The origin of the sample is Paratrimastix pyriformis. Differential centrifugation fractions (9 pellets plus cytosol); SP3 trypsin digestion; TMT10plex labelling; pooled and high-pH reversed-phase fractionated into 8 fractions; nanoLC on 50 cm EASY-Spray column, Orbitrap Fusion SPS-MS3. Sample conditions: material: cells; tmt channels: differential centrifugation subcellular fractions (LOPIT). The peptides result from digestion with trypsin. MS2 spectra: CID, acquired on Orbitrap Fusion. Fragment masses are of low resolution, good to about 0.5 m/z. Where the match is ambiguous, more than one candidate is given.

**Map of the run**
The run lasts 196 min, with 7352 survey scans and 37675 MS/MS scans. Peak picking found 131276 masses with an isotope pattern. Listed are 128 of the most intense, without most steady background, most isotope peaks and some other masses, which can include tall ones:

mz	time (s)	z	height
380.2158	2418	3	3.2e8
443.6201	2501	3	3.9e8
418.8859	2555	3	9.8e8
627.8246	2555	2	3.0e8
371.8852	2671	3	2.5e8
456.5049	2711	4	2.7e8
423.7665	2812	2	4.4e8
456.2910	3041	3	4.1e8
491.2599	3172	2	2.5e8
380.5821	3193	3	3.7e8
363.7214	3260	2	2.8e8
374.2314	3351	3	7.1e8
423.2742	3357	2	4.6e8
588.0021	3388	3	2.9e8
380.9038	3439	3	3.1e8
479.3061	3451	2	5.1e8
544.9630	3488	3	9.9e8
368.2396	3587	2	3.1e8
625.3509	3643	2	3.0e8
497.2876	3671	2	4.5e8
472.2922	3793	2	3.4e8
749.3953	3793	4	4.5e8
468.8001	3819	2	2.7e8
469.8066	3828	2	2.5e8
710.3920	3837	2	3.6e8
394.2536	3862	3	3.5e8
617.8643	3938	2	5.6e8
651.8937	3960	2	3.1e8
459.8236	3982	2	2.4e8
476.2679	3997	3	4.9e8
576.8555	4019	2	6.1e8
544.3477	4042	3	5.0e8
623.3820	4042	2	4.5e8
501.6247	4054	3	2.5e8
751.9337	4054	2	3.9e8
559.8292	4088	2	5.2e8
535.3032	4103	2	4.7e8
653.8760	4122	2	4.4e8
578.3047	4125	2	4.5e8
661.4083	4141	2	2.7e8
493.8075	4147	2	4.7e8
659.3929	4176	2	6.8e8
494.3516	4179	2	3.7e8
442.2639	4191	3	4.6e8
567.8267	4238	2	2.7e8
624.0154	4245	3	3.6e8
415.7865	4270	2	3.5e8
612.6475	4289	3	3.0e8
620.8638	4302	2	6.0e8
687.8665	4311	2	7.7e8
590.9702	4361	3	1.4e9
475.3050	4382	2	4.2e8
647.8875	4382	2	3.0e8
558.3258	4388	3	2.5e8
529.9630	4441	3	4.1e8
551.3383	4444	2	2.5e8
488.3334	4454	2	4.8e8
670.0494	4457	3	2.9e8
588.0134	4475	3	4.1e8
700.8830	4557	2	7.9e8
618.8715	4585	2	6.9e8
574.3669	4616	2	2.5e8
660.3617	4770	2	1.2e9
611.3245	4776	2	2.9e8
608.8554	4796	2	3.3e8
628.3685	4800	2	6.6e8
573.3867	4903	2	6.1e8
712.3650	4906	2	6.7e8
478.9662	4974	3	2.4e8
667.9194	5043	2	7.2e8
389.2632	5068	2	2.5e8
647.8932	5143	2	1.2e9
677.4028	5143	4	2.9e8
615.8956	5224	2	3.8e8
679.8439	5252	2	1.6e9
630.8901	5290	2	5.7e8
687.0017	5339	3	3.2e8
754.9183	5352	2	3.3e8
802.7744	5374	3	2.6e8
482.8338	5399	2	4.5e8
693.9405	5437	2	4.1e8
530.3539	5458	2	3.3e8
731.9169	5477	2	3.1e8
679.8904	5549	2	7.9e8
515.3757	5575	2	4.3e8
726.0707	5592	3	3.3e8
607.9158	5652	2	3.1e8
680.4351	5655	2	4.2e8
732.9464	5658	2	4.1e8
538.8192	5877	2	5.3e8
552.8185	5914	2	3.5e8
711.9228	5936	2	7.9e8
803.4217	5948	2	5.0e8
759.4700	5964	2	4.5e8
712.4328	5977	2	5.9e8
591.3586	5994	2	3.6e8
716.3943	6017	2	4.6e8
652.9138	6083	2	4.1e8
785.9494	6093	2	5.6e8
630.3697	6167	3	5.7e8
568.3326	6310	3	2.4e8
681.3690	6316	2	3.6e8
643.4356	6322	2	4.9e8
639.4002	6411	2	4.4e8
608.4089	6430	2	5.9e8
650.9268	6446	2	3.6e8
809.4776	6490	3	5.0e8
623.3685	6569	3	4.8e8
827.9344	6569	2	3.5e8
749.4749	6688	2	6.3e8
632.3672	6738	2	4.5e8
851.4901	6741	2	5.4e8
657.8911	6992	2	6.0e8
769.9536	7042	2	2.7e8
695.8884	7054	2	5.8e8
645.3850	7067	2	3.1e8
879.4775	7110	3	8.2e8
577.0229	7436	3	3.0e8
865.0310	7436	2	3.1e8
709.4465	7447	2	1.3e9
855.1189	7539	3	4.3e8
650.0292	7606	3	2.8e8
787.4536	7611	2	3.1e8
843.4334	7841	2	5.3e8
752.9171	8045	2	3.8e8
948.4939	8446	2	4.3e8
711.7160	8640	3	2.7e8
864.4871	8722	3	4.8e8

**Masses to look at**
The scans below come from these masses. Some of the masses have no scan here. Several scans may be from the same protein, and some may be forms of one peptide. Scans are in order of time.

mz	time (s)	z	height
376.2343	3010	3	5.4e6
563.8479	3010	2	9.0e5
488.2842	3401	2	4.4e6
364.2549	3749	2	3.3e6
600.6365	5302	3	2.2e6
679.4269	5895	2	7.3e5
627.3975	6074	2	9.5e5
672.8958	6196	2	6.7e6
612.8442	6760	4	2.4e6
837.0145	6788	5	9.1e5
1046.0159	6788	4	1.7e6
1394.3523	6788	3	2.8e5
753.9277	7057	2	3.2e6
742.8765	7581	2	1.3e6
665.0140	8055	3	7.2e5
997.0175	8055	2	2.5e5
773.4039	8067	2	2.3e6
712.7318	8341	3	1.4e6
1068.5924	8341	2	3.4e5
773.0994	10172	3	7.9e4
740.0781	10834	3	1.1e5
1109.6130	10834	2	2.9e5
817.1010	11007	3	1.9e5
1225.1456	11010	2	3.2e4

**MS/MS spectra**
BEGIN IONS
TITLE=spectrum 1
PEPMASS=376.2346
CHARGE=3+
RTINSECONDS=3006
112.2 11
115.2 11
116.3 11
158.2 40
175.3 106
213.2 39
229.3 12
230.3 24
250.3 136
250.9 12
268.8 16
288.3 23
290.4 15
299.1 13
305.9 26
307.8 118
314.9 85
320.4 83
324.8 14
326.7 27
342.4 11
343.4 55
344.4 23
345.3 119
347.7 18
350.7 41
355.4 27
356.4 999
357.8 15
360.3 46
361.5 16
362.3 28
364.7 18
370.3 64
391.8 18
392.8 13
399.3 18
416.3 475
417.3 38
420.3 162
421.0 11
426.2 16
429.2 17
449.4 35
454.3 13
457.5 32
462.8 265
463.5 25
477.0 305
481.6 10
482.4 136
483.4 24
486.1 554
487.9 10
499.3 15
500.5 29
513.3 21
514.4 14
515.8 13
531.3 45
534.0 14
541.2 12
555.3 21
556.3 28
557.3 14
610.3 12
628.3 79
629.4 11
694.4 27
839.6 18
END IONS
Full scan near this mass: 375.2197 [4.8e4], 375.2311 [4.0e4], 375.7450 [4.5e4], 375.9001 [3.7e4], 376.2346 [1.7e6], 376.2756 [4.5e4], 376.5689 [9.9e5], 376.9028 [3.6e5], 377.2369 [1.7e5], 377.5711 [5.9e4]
Match: [TMT6plex]-LRPDAGIR (confidence 98%)
From: Heat shock 70 kDa protein 14 (PAPYR_6858, A0ABQ8UEE5)
Peak annotations:
356.4 b4 2+
416.3 y4
477.0 b7 2+
420.3 b6 2+
250.3 b2 2+
482.4 b2-NH3
345.3 y3
175.3 y1
314.9 y6 2+
628.3 y6
343.4 b1
531.3 y5
158.2 y1-NH3
417.3 y4 isotope
483.4 b2-NH3 isotope
288.3 y2
513.3 y5-H2O
629.4 y6 isotope

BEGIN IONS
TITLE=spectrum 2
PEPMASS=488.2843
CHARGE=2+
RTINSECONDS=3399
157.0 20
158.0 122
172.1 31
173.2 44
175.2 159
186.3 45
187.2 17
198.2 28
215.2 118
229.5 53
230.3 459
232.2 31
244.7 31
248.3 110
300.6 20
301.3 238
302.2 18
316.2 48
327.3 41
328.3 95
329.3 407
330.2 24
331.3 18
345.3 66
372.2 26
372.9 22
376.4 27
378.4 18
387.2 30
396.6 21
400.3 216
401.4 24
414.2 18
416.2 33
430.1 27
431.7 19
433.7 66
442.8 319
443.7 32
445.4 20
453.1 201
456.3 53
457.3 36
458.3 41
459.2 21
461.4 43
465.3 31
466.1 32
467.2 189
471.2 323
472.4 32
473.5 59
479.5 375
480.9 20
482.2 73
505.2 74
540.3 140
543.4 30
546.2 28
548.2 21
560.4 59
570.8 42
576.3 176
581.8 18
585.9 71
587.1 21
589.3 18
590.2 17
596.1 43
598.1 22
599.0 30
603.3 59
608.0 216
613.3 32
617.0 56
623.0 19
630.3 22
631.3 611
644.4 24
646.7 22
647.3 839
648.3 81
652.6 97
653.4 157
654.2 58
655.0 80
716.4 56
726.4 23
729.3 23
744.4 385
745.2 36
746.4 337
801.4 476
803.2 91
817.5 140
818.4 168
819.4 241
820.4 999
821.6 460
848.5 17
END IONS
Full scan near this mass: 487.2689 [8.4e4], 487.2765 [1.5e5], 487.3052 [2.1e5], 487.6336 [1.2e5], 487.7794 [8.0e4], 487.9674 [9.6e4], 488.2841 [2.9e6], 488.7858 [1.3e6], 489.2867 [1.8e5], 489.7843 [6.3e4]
Match: [TMT6plex]-VAAC[Carbamidomethyl]LGR (confidence 99%)
From: Heat shock 70 kDa protein 14 (PAPYR_6858, A0ABQ8UEE5)
Peak annotations:
647.3 y6
631.3 b4
801.4 b6
329.3 b1
744.4 b5
479.5 parent-H2O 2+
471.2 b3
301.3 a1
400.3 b2
576.3 y5
175.2 y1
158.0 y1-NH3
215.2 y2-NH3
328.3 y3-NH3
648.3 y6 isotope
505.2 y4
345.3 y3
745.2 b5 isotope
613.3 b4-H2O
232.2 y2
372.2 a2
401.4 b2 isotope
726.4 b5-H2O
630.3 y6-NH3

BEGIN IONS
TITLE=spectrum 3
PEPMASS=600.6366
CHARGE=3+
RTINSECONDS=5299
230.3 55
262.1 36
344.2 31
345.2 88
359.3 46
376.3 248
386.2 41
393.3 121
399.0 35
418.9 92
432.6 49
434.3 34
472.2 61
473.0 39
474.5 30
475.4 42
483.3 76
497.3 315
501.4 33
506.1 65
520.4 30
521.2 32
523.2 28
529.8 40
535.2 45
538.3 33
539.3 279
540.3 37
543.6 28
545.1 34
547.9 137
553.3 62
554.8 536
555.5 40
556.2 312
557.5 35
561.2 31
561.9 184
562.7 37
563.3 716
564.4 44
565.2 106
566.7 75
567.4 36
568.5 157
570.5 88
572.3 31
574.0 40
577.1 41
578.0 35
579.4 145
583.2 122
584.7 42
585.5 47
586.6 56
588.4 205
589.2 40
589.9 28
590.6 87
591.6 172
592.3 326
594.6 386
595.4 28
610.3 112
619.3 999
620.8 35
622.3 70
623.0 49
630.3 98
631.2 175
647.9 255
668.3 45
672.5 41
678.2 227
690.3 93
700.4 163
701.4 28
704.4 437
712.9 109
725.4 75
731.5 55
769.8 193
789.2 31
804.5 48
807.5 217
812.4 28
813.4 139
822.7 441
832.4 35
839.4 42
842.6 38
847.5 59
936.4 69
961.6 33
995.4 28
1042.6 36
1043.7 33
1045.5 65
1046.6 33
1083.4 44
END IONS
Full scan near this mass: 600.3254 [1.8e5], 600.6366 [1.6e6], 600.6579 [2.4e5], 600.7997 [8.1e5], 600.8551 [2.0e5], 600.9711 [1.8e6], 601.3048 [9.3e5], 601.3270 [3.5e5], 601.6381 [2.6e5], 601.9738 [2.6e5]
Match: [TMT6plex]-RPSFFEEDGIMSR (confidence 99%)
From: Heat shock 70 kDa protein 14 (PAPYR_6858, A0ABQ8UEE5)
Peak annotations:
619.3 b8 2+
563.3 y5
704.4 b10 2+
594.6 parent-H2O 3+
497.3 b6 2+
647.9 b9 2+
678.2 y6
807.5 y7
769.8 b11 2+
561.9 b7 2+
700.4 b4-NH3
813.4 b12 2+
393.3 y3
610.3 b8-H2O 2+
570.5 b3
483.3 b2
936.4 y8
1083.4 y9
564.4 y5 isotope
386.2 b1
262.1 y2
701.4 b4-NH3 isotope

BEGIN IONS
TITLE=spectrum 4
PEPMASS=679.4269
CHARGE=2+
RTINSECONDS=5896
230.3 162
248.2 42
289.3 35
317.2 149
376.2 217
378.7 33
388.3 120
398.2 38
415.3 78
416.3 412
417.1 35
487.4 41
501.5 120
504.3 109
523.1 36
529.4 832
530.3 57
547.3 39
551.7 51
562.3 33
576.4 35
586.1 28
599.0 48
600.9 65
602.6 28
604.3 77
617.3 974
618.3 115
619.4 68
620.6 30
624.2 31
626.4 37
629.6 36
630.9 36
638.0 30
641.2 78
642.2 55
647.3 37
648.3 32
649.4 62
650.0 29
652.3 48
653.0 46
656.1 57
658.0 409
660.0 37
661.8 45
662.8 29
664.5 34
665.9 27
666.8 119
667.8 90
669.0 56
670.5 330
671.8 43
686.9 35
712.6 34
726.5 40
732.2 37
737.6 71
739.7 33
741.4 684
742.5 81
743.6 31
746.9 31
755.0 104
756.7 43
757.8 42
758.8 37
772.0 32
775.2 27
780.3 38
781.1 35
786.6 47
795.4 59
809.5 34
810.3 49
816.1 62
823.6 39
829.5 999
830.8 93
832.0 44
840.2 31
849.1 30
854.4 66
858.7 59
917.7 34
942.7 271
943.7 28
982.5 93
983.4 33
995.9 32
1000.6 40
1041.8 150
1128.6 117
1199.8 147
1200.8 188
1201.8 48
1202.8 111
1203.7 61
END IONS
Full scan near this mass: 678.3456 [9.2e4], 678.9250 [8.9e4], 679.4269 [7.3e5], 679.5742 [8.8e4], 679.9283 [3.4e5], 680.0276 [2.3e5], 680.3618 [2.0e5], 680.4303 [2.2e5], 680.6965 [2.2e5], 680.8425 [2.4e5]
Match: [TMT6plex]-SVLPDLQK[TMT6plex] (confidence 99%)
From: Radial spoke head protein 9 homolog (PAPYR_6266, A0ABQ8UFW8)
Peak annotations:
829.5 y5
617.3 y3
529.4 b3
741.4 b5
416.3 b2
670.5 parent-H2O 2+
942.7 y6
376.2 y1
1041.8 y7
317.2 b1
388.3 a2
618.3 y3 isotope
504.3 y2
982.5 b7
742.5 b5 isotope
854.4 b6
530.3 b3 isotope
398.2 b2-H2O
626.4 b4
417.1 b2 isotope
289.3 a1
983.4 b7 isotope
943.7 y6 isotope

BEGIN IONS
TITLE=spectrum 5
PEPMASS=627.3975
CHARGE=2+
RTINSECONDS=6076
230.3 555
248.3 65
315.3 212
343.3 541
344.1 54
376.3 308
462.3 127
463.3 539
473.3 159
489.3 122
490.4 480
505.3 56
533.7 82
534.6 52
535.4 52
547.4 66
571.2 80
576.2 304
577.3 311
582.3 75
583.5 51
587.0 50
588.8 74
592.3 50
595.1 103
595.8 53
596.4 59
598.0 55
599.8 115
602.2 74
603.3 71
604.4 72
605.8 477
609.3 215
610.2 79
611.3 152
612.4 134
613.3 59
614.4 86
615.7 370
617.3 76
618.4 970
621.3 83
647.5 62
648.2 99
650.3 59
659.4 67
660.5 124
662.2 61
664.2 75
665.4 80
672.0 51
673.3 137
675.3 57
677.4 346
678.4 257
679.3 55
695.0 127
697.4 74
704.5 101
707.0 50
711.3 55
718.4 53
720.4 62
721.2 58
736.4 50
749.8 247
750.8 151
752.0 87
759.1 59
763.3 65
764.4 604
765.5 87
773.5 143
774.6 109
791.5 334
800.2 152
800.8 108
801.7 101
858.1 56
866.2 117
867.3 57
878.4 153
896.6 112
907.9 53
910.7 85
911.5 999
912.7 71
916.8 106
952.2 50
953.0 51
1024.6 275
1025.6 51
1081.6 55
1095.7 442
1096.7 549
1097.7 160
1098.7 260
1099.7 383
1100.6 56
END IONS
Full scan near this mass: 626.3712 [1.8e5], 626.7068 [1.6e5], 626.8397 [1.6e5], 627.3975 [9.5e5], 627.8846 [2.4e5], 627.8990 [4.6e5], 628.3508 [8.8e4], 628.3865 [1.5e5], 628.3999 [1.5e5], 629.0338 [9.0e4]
Match: [TMT6plex]-LFSTISK[TMT6plex] (confidence 99%)
From: ADP-ribosylation factor 1 (PAPYR_3790, A0ABQ8URT8)
Peak annotations:
911.5 y6
618.4 parent-H2O 2+
764.4 y5
343.3 b1
463.3 y2
490.4 b2
677.4 y4
791.5 b5
577.3 b3
376.3 y1
576.2 y3
315.3 a1
878.4 b6
773.5 b5-H2O
462.3 a2
660.5 b4-H2O or y4-NH3
765.5 y5 isotope
659.4 y4-H2O

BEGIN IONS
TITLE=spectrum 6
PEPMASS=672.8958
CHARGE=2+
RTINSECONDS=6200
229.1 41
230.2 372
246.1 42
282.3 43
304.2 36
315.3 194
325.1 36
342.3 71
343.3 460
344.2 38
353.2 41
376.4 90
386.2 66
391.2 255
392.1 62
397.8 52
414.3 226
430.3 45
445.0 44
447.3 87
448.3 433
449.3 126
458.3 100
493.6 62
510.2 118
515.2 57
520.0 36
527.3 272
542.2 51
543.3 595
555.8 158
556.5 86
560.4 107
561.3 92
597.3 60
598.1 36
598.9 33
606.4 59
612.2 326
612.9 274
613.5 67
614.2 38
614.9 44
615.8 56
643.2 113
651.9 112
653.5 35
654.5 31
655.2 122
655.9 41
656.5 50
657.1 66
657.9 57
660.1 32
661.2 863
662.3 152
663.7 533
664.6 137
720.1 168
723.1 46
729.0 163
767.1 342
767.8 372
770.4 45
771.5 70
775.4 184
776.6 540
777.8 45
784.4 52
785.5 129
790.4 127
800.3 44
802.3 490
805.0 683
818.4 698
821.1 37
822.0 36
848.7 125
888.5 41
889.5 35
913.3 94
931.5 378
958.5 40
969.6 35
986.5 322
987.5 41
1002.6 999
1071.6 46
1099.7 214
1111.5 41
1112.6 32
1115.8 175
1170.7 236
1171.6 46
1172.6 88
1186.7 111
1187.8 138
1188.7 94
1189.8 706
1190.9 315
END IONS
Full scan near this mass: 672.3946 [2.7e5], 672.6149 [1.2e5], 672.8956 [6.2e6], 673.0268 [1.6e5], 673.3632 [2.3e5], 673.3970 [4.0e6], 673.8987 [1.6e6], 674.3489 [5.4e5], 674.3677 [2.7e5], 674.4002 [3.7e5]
Match: [TMT6plex]-LAEQFPALAR (confidence 99%)
From: Heat shock 70 kDa protein 14 (PAPYR_6858, A0ABQ8UEE5)
Peak annotations:
1002.6 y9
818.4 b5
543.3 b3
663.7 parent-H2O 2+
802.3 y7
343.3 b1
931.5 y8
986.5 b7
527.3 y5
1170.7 b9
414.3 b2
1099.7 b8
315.3 a1
785.5 y7-NH3
342.3 y3-NH3
386.2 a2
1171.6 b9 isotope
430.3 y4
246.1 y2
987.5 b7 isotope
229.1 y2-NH3
969.6 b7-NH3
653.5 b4-H2O

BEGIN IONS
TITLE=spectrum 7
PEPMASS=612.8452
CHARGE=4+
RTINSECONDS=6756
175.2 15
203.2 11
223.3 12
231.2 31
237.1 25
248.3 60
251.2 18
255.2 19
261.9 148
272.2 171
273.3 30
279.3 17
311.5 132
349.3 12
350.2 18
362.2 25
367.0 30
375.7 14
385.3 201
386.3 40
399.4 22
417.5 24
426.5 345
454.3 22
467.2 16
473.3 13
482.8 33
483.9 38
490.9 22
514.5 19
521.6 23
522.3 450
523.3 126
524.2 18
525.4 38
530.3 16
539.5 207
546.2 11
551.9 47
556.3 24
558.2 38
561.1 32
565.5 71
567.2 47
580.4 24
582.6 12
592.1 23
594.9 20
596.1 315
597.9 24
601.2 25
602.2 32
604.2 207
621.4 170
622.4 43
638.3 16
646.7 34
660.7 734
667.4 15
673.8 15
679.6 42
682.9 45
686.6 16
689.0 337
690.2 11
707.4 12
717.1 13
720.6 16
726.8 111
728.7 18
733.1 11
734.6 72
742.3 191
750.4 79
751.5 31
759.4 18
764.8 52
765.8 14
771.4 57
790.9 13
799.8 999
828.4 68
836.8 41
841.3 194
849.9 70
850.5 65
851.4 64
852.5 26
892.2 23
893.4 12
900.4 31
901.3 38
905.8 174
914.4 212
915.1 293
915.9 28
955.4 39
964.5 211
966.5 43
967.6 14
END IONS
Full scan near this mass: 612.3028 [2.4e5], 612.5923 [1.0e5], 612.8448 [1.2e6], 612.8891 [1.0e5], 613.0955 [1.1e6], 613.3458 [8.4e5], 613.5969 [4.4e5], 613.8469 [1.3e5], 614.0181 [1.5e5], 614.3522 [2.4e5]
Match: no confident match

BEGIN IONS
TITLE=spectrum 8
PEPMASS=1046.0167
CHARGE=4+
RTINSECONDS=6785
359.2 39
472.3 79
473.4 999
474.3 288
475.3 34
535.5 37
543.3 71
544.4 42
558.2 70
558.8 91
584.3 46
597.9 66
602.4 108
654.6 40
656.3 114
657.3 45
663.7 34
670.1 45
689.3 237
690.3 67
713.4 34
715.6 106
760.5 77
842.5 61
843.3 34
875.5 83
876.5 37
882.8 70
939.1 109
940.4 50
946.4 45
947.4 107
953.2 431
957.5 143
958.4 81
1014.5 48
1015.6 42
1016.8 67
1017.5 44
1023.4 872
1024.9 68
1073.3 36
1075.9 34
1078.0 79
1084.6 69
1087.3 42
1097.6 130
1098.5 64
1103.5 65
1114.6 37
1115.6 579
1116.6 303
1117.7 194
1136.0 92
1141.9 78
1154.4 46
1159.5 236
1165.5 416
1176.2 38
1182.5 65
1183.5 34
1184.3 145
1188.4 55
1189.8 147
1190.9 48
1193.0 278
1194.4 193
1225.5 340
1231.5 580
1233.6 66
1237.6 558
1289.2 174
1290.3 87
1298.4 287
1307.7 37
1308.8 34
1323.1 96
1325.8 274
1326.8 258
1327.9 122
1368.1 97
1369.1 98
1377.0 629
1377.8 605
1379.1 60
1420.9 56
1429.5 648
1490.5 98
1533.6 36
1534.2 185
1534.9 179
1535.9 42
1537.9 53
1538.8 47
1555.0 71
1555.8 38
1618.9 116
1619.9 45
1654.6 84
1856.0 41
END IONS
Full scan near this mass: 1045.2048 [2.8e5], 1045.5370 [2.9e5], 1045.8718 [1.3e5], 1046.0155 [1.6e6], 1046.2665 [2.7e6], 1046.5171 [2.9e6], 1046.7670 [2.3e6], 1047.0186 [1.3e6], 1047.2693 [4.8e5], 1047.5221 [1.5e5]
Match: [TMT6plex]-EIALGEDGTPLPDPEEEEEDK[TMT6plex]PEEGAADASEPK[TMT6plex] (confidence 99%)
From: Radial spoke head protein 9 homolog (PAPYR_6266, A0ABQ8UFW8)
Peak annotations:
473.4 y2
1429.5 y12
1377.0 b21 2+
1115.6 b9
1237.6 y31 3+
953.2 y22 3+
1116.6 b9 isotope
474.3 y2 isotope
1325.8 b11
1326.8 b11 isotope
689.3 y4
1534.2 y24 2+
957.5 b7
1097.6 b9-H2O
656.3 b4
602.4 y3
947.4 b16 2+ or y22-NH3 3+
715.6 y12 2+
1368.1 b21-H2O 2+ or b21-NH3 2+
1323.1 y20 2+
1136.0 y17-H2O 2+
875.5 y6
958.4 b7 isotope
472.3 b2
760.5 y5
543.3 b3
690.3 y4 isotope
1098.5 b9-H2O isotope
842.5 b6
1537.9 b13
1014.5 b8
1538.8 b13 isotope
584.3 y3-H2O
657.3 b4 isotope
946.4 y7
1017.5 y8
876.5 y6 isotope
1307.7 b11-H2O
713.4 b5
1308.8 b11-H2O isotope
843.3 b6 isotope

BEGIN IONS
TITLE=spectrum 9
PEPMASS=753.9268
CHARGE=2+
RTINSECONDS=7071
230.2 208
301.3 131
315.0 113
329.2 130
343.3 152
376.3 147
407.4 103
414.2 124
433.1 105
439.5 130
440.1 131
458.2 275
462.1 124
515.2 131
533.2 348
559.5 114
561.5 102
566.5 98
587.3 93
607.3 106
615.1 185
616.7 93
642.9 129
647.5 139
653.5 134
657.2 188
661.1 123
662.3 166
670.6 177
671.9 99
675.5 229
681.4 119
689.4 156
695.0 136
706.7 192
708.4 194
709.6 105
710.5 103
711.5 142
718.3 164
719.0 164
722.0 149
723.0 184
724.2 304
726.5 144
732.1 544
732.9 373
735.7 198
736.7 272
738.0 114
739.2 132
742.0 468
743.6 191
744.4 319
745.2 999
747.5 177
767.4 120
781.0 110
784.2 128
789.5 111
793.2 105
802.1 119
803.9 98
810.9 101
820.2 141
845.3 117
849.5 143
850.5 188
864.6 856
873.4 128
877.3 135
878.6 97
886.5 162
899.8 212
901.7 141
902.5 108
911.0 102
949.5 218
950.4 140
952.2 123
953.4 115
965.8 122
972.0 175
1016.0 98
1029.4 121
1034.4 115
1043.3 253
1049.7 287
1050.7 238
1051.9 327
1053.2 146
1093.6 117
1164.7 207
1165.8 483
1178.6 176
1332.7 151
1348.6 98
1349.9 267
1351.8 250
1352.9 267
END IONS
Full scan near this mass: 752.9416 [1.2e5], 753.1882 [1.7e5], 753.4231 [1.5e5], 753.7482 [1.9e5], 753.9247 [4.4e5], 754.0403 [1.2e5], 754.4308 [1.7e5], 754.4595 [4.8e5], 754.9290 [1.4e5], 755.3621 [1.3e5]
Match: [TMT6plex]-IATFLNNELSR (confidence 90%)
From: Heat shock 70 kDa protein 14 (PAPYR_6858, A0ABQ8UEE5)
Peak annotations:
745.2 parent-H2O 2+
732.1 y6
1164.7 y10
662.3 b4
343.3 b1
1332.7 b10
515.2 b3
414.2 b2
845.3 y7
1093.6 y9

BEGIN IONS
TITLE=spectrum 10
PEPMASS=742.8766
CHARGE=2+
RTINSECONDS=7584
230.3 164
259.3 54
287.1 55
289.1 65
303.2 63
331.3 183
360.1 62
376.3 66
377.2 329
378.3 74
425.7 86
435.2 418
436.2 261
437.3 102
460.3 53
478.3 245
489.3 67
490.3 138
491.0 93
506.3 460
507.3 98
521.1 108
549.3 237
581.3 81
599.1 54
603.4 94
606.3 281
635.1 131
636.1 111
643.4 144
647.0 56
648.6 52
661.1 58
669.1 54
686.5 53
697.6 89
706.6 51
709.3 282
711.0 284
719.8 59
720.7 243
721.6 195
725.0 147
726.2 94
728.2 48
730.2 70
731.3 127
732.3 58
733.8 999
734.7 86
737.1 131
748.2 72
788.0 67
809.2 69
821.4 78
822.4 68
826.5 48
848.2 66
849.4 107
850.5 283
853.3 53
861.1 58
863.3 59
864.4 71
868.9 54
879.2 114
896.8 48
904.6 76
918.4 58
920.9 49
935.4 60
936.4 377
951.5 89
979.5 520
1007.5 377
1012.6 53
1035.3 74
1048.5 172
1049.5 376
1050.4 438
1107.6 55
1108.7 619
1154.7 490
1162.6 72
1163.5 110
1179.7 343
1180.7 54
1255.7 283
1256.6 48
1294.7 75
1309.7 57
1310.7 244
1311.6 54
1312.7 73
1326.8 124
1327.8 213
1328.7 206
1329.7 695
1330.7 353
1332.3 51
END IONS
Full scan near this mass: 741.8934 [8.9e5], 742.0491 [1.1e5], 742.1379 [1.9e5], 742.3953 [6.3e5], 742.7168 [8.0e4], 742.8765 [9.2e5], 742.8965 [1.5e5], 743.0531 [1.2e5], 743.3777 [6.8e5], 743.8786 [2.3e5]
Match: [TMT6plex]-TFAGMLEEAMR (confidence 99%)
From: Heat shock 70 kDa protein 14 (PAPYR_6858, A0ABQ8UEE5)
Peak annotations:
733.8 parent-H2O 2+
1108.7 b8
979.5 b7
1154.7 y10
506.3 y4
936.4 y8
1007.5 y9
1179.7 b9
377.2 y3
850.5 b6
606.3 b4
478.3 b2
1310.7 b10
549.3 b3
331.3 b1
507.3 y4 isotope
378.3 y3 isotope
489.3 y4-NH3
289.1 y2-NH3
303.2 a1
360.1 y3-NH3
918.4 y8-H2O
1311.6 b10 isotope
1180.7 b9 isotope
460.3 b2-H2O

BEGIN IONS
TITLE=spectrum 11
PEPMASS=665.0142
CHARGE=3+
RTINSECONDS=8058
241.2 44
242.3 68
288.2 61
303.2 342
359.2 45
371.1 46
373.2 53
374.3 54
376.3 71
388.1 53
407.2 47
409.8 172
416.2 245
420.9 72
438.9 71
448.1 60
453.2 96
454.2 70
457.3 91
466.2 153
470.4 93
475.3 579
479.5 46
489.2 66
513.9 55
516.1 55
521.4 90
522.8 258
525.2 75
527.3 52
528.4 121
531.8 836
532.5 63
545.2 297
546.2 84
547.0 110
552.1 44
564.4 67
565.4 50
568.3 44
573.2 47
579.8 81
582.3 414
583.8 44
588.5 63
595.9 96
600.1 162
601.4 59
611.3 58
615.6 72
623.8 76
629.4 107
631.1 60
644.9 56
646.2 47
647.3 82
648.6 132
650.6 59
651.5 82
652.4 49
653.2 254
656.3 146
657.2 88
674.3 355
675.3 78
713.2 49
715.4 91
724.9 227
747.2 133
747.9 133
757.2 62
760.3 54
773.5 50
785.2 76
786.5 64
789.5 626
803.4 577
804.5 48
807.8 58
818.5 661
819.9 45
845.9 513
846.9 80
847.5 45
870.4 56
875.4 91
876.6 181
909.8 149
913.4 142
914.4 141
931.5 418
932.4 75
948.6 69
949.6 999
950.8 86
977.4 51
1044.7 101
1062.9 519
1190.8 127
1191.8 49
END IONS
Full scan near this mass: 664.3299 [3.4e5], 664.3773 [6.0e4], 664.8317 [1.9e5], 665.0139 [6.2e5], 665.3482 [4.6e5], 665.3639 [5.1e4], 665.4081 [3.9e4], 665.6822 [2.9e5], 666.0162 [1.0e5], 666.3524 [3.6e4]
Match: [TMT6plex]-QELFAMLQEEELQR (confidence 99%)
From: ADP-ribosylation factor 1 (PAPYR_3790, A0ABQ8URT8)
Peak annotations:
949.6 b6
531.8 b7 2+
818.5 b5 or y13 2+
789.5 b11 2+
475.3 b6 2+
803.4 y6
845.9 b12 2+
931.5 y7
582.3 b3-H2O
674.3 y5
303.2 y2
545.2 y4
522.8 y8 2+ or b7-H2O 2+
416.2 y3
724.9 b10 2+
466.2 y7 2+
656.3 y5-H2O
913.4 y7-H2O
1190.8 b8
528.4 y4-NH3
595.9 b8 2+
457.3 y7-H2O 2+
546.2 y4 isotope
651.5 b9-H2O 2+
675.3 y5 isotope
623.8 y10 2+
932.4 y7 isotope
527.3 y4-H2O
1191.8 b8 isotope
804.5 y6 isotope

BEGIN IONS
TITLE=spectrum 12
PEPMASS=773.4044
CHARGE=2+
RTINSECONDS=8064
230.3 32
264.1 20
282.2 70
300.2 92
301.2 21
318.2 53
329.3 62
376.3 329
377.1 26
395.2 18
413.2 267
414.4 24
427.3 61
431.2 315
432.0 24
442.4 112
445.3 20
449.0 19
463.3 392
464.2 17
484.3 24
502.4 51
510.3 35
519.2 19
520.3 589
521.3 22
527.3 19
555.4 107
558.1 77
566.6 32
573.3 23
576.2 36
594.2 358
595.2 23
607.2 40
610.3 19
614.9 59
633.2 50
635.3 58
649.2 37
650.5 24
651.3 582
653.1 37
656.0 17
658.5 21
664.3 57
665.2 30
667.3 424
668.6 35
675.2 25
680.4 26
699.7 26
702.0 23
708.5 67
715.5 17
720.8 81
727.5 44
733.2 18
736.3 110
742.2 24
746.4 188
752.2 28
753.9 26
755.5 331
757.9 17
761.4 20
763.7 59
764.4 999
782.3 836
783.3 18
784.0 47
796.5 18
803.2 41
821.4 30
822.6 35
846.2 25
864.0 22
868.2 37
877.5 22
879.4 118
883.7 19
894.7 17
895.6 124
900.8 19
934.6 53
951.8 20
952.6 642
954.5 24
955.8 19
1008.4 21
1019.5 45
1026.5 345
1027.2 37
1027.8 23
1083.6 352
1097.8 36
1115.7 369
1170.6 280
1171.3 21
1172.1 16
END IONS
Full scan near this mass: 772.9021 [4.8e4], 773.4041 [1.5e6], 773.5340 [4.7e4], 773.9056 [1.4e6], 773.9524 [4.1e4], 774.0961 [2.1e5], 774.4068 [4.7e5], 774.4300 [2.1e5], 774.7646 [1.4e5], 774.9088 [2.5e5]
Match: [Acetyl]-SSTLYGIDFGSK[TMT6plex] (confidence 99%)
From: Heat shock 70 kDa protein 14 (PAPYR_6858, A0ABQ8UEE5)
Peak annotations:
782.3 y5
952.6 y7
520.3 y3
651.3 b6
667.3 y4
463.3 y2
1115.7 y8
594.2 b5
1083.6 b10
1026.5 b9
376.3 y1
431.2 b4
1170.6 b11
413.2 b4-H2O
746.4 b7-H2O
895.6 y6
879.4 b8
736.3 a7
300.2 b3-H2O
614.9 y9 2+
318.2 b3
502.4 y3-H2O
633.2 b6-H2O
576.2 b5-H2O
377.1 y1 isotope
432.0 b4 isotope
414.4 b4-H2O isotope
595.2 b5 isotope
877.5 y6-H2O
521.3 y3 isotope
783.3 y5 isotope
464.2 y2 isotope

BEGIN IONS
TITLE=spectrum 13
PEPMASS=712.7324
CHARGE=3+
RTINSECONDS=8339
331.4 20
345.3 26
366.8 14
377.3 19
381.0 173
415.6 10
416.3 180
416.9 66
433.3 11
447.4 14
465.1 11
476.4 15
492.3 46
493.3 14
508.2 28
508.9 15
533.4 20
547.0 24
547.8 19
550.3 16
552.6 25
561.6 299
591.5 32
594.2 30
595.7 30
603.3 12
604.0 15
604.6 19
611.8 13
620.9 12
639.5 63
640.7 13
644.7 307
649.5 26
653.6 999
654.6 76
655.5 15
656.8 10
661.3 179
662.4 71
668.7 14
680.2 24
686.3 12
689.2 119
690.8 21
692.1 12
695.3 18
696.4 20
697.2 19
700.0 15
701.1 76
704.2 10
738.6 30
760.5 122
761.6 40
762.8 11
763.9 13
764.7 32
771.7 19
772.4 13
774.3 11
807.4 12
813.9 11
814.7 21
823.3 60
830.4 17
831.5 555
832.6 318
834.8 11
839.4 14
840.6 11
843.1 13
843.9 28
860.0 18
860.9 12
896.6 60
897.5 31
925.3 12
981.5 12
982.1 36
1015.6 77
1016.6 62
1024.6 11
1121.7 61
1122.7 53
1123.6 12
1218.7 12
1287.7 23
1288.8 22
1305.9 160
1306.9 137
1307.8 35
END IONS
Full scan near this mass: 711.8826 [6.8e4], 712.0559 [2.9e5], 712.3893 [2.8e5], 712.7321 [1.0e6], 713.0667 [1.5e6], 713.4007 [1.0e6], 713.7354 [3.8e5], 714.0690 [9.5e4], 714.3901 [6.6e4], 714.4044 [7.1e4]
Match: [TMT6plex]-FVGQVAPSPQGTFVFGLR (confidence 99%)
From: Heat shock 70 kDa protein 14 (PAPYR_6858, A0ABQ8UEE5)
Peak annotations:
653.6 y12 2+
644.7 y12-H2O 2+
561.6 y10 2+
416.3 b6 2+
661.3 b4
381.0 b5 2+
1305.9 y12
1306.9 y12 isotope
760.5 b5
689.2 y13 2+
1015.6 b8
662.4 b4 isotope
1016.6 b8 isotope
1121.7 y10
1122.7 y10 isotope
492.3 y4
761.6 b5 isotope
591.5 y5
345.3 y3
649.5 b11 2+
1287.7 y12-H2O
1288.8 y12-H2O isotope
533.4 b3
493.3 y4 isotope

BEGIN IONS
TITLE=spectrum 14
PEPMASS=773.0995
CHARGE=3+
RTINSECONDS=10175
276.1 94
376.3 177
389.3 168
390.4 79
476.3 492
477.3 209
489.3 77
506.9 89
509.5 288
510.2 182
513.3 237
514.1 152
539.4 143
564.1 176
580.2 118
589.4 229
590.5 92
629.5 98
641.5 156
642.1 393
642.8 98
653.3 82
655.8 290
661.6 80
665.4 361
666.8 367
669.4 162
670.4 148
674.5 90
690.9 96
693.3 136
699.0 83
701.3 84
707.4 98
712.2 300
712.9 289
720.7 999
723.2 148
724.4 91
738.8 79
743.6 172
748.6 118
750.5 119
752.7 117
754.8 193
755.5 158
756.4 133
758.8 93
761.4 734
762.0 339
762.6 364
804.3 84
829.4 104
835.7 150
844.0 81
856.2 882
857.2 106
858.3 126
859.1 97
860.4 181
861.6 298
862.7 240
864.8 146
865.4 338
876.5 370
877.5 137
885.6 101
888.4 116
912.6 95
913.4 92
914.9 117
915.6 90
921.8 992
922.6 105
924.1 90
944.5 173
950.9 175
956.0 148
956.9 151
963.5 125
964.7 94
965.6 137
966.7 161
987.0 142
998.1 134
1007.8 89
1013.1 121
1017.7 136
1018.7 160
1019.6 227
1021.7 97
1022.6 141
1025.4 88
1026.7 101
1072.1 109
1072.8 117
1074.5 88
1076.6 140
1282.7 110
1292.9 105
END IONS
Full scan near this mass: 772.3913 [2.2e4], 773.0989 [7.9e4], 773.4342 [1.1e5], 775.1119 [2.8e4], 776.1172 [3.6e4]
Match: [TMT6plex]-AVVAVENLTDSIDTALSLTR (confidence 99%)
From: Heat shock 70 kDa protein 14 (PAPYR_6858, A0ABQ8UEE5)
Peak annotations:
921.8 b16 2+
856.2 b15-H2O 2+
761.4 y7
476.3 y4
876.5 y8
865.4 b15 2+
589.4 y5
477.3 y4 isotope
389.3 y3
669.4 b5
1076.6 y10
877.5 y8 isotope
1072.1 b19 2+
829.4 b14 2+
1021.7 b18 2+
912.6 b7
276.1 y2
590.5 y5 isotope

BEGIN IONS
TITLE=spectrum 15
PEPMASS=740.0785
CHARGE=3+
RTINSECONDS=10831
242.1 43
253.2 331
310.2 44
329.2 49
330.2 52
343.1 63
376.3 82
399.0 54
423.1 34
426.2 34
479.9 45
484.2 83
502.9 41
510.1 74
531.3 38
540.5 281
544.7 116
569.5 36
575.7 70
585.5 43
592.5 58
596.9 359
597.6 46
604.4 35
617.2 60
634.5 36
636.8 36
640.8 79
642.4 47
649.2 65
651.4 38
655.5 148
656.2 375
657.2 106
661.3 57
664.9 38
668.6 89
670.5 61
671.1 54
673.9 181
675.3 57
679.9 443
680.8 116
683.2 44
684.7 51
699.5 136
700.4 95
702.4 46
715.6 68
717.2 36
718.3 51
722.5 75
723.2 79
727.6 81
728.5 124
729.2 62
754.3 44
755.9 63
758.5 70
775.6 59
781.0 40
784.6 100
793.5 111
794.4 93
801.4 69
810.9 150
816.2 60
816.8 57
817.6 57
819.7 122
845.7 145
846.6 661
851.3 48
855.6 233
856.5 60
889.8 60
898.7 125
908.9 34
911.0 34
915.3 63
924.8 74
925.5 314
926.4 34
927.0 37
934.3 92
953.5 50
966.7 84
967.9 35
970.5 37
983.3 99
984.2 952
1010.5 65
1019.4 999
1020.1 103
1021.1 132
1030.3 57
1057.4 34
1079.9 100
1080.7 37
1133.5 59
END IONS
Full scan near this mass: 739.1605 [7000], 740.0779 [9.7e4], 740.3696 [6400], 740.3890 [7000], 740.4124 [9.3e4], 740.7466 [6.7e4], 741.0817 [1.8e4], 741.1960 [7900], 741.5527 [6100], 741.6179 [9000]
Match: [TMT6plex]-IGGLEPLGLLQDTTASAVAY (confidence 90%)
From: Heat shock 70 kDa protein 14 (PAPYR_6858, A0ABQ8UEE5)
Peak annotations:
1019.4 b19 2+
596.9 b10 2+
253.2 y2
925.5 b17-H2O 2+
540.5 b9 2+
699.5 b5
898.7 b16 2+ or y9
819.7 b14 2+
1079.9 b9
934.3 b17 2+
966.7 b8
1080.7 b9 isotope
967.9 b8 isotope

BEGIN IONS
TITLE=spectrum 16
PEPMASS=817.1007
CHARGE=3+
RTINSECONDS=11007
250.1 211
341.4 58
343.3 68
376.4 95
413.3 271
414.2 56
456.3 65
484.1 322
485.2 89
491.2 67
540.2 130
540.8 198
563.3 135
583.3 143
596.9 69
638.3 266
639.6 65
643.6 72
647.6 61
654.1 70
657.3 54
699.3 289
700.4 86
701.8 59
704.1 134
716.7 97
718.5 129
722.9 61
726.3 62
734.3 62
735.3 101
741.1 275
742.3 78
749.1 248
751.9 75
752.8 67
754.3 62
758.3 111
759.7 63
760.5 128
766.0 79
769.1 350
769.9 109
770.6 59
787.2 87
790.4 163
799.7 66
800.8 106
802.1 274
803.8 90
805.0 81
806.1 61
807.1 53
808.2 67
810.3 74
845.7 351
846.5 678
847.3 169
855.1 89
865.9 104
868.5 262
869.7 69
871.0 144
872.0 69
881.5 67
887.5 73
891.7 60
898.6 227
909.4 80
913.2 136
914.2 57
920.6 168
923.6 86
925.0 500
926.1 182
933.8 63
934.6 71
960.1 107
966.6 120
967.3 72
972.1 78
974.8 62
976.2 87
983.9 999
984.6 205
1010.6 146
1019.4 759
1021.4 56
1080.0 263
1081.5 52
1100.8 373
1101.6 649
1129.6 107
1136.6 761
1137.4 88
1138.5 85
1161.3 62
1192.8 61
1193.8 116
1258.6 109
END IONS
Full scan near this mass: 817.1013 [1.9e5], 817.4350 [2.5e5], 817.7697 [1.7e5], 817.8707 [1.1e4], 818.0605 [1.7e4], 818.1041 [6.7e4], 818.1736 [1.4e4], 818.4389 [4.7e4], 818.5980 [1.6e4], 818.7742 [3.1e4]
Compared with scan 15, this peptide measures about 231.07 Da heavier. The peaks in common include that scan's b5, b8 and b19 2+. Moved by the same mass: that scan's y2 to 484.1 (y4 here).
Match: [TMT6plex]-IGGLEPLGLLQDTTASAVAYAC[Carbamidomethyl] (confidence 90%)
From: Heat shock 70 kDa protein 14 (PAPYR_6858, A0ABQ8UEE5)
Peak annotations:
983.9 b18 2+
1019.4 b19 2+
925.0 b17-H2O 2+
1100.8 b20 2+
769.1 b13 2+
484.1 y4
699.3 b5
741.1 y7
413.3 y3
898.6 b16 2+
250.1 y2
583.3 y5
913.2 y9
718.5 b12 2+
966.6 b8
1129.6 y11
485.2 y4 isotope
855.1 b15 2+
700.4 b5 isotope
909.4 b7
742.3 y7 isotope
343.3 b1
1192.8 b10
914.2 y9 isotope
414.2 y3 isotope

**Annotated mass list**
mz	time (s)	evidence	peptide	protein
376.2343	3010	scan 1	[TMT6plex]-LRPDAGIR	Heat shock 70 kDa protein 14 (A0ABQ8UEE5)
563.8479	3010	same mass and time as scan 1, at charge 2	[TMT6plex]-LRPDAGIR	Heat shock 70 kDa protein 14 (A0ABQ8UEE5)
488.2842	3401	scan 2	[TMT6plex]-VAAC[Carbamidomethyl]LGR	Heat shock 70 kDa protein 14 (A0ABQ8UEE5)
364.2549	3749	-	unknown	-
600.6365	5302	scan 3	[TMT6plex]-RPSFFEEDGIMSR	Heat shock 70 kDa protein 14 (A0ABQ8UEE5)
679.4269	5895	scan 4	[TMT6plex]-SVLPDLQK[TMT6plex]	Radial spoke head protein 9 homolog (A0ABQ8UFW8)
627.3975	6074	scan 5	[TMT6plex]-LFSTISK[TMT6plex]	ADP-ribosylation factor 1 (A0ABQ8URT8)
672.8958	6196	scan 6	[TMT6plex]-LAEQFPALAR	Heat shock 70 kDa protein 14 (A0ABQ8UEE5)
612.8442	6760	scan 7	unknown	-
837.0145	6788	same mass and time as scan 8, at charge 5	[TMT6plex]-EIALGEDGTPLPDPEEEEEDK[TMT6plex]PEEGAADASEPK[TMT6plex]	Radial spoke head protein 9 homolog (A0ABQ8UFW8)
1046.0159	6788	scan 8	[TMT6plex]-EIALGEDGTPLPDPEEEEEDK[TMT6plex]PEEGAADASEPK[TMT6plex]	Radial spoke head protein 9 homolog (A0ABQ8UFW8)
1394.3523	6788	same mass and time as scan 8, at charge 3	[TMT6plex]-EIALGEDGTPLPDPEEEEEDK[TMT6plex]PEEGAADASEPK[TMT6plex]	Radial spoke head protein 9 homolog (A0ABQ8UFW8)
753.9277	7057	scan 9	[TMT6plex]-IATFLNNELSR	Heat shock 70 kDa protein 14 (A0ABQ8UEE5)
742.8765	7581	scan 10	[TMT6plex]-TFAGMLEEAMR	Heat shock 70 kDa protein 14 (A0ABQ8UEE5)
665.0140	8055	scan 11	[TMT6plex]-QELFAMLQEEELQR	ADP-ribosylation factor 1 (A0ABQ8URT8)
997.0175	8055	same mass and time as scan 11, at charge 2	[TMT6plex]-QELFAMLQEEELQR	ADP-ribosylation factor 1 (A0ABQ8URT8)
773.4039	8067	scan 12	[Acetyl]-SSTLYGIDFGSK[TMT6plex]	Heat shock 70 kDa protein 14 (A0ABQ8UEE5)
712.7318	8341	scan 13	[TMT6plex]-FVGQVAPSPQGTFVFGLR	Heat shock 70 kDa protein 14 (A0ABQ8UEE5)
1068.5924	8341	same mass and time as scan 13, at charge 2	[TMT6plex]-FVGQVAPSPQGTFVFGLR	Heat shock 70 kDa protein 14 (A0ABQ8UEE5)
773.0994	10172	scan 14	[TMT6plex]-AVVAVENLTDSIDTALSLTR	Heat shock 70 kDa protein 14 (A0ABQ8UEE5)
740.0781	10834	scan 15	[TMT6plex]-IGGLEPLGLLQDTTASAVAY	Heat shock 70 kDa protein 14 (A0ABQ8UEE5)
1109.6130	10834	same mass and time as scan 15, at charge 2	[TMT6plex]-IGGLEPLGLLQDTTASAVAY	Heat shock 70 kDa protein 14 (A0ABQ8UEE5)
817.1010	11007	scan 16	[TMT6plex]-IGGLEPLGLLQDTTASAVAYAC[Carbamidomethyl]	Heat shock 70 kDa protein 14 (A0ABQ8UEE5)
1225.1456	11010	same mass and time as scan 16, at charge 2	[TMT6plex]-IGGLEPLGLLQDTTASAVAYAC[Carbamidomethyl]	Heat shock 70 kDa protein 14 (A0ABQ8UEE5)

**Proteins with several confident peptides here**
- Scans 1, 2, 3, 6, 9, 10, 12, 13, 14, 15 and 16: 11 peptides of Heat shock 70 kDa protein 14 (PAPYR_6858, A0ABQ8UEE5). These scans cover residues 2-13, 28-38, 186-207, 210-217, 276-285, 316-335, 351-357, 627-644, 822-832 and 1168-1180 of its 1232 residues.
- Scans 4 and 8: 2 peptides of Radial spoke head protein 9 homolog (PAPYR_6266, A0ABQ8UFW8). These scans cover residues 26-33 and 125-157 of its 359 residues.
- Scans 5 and 11: 2 peptides of ADP-ribosylation factor 1 (PAPYR_3790, A0ABQ8URT8). These scans cover residues 8-14 and 104-117 of its 177 residues.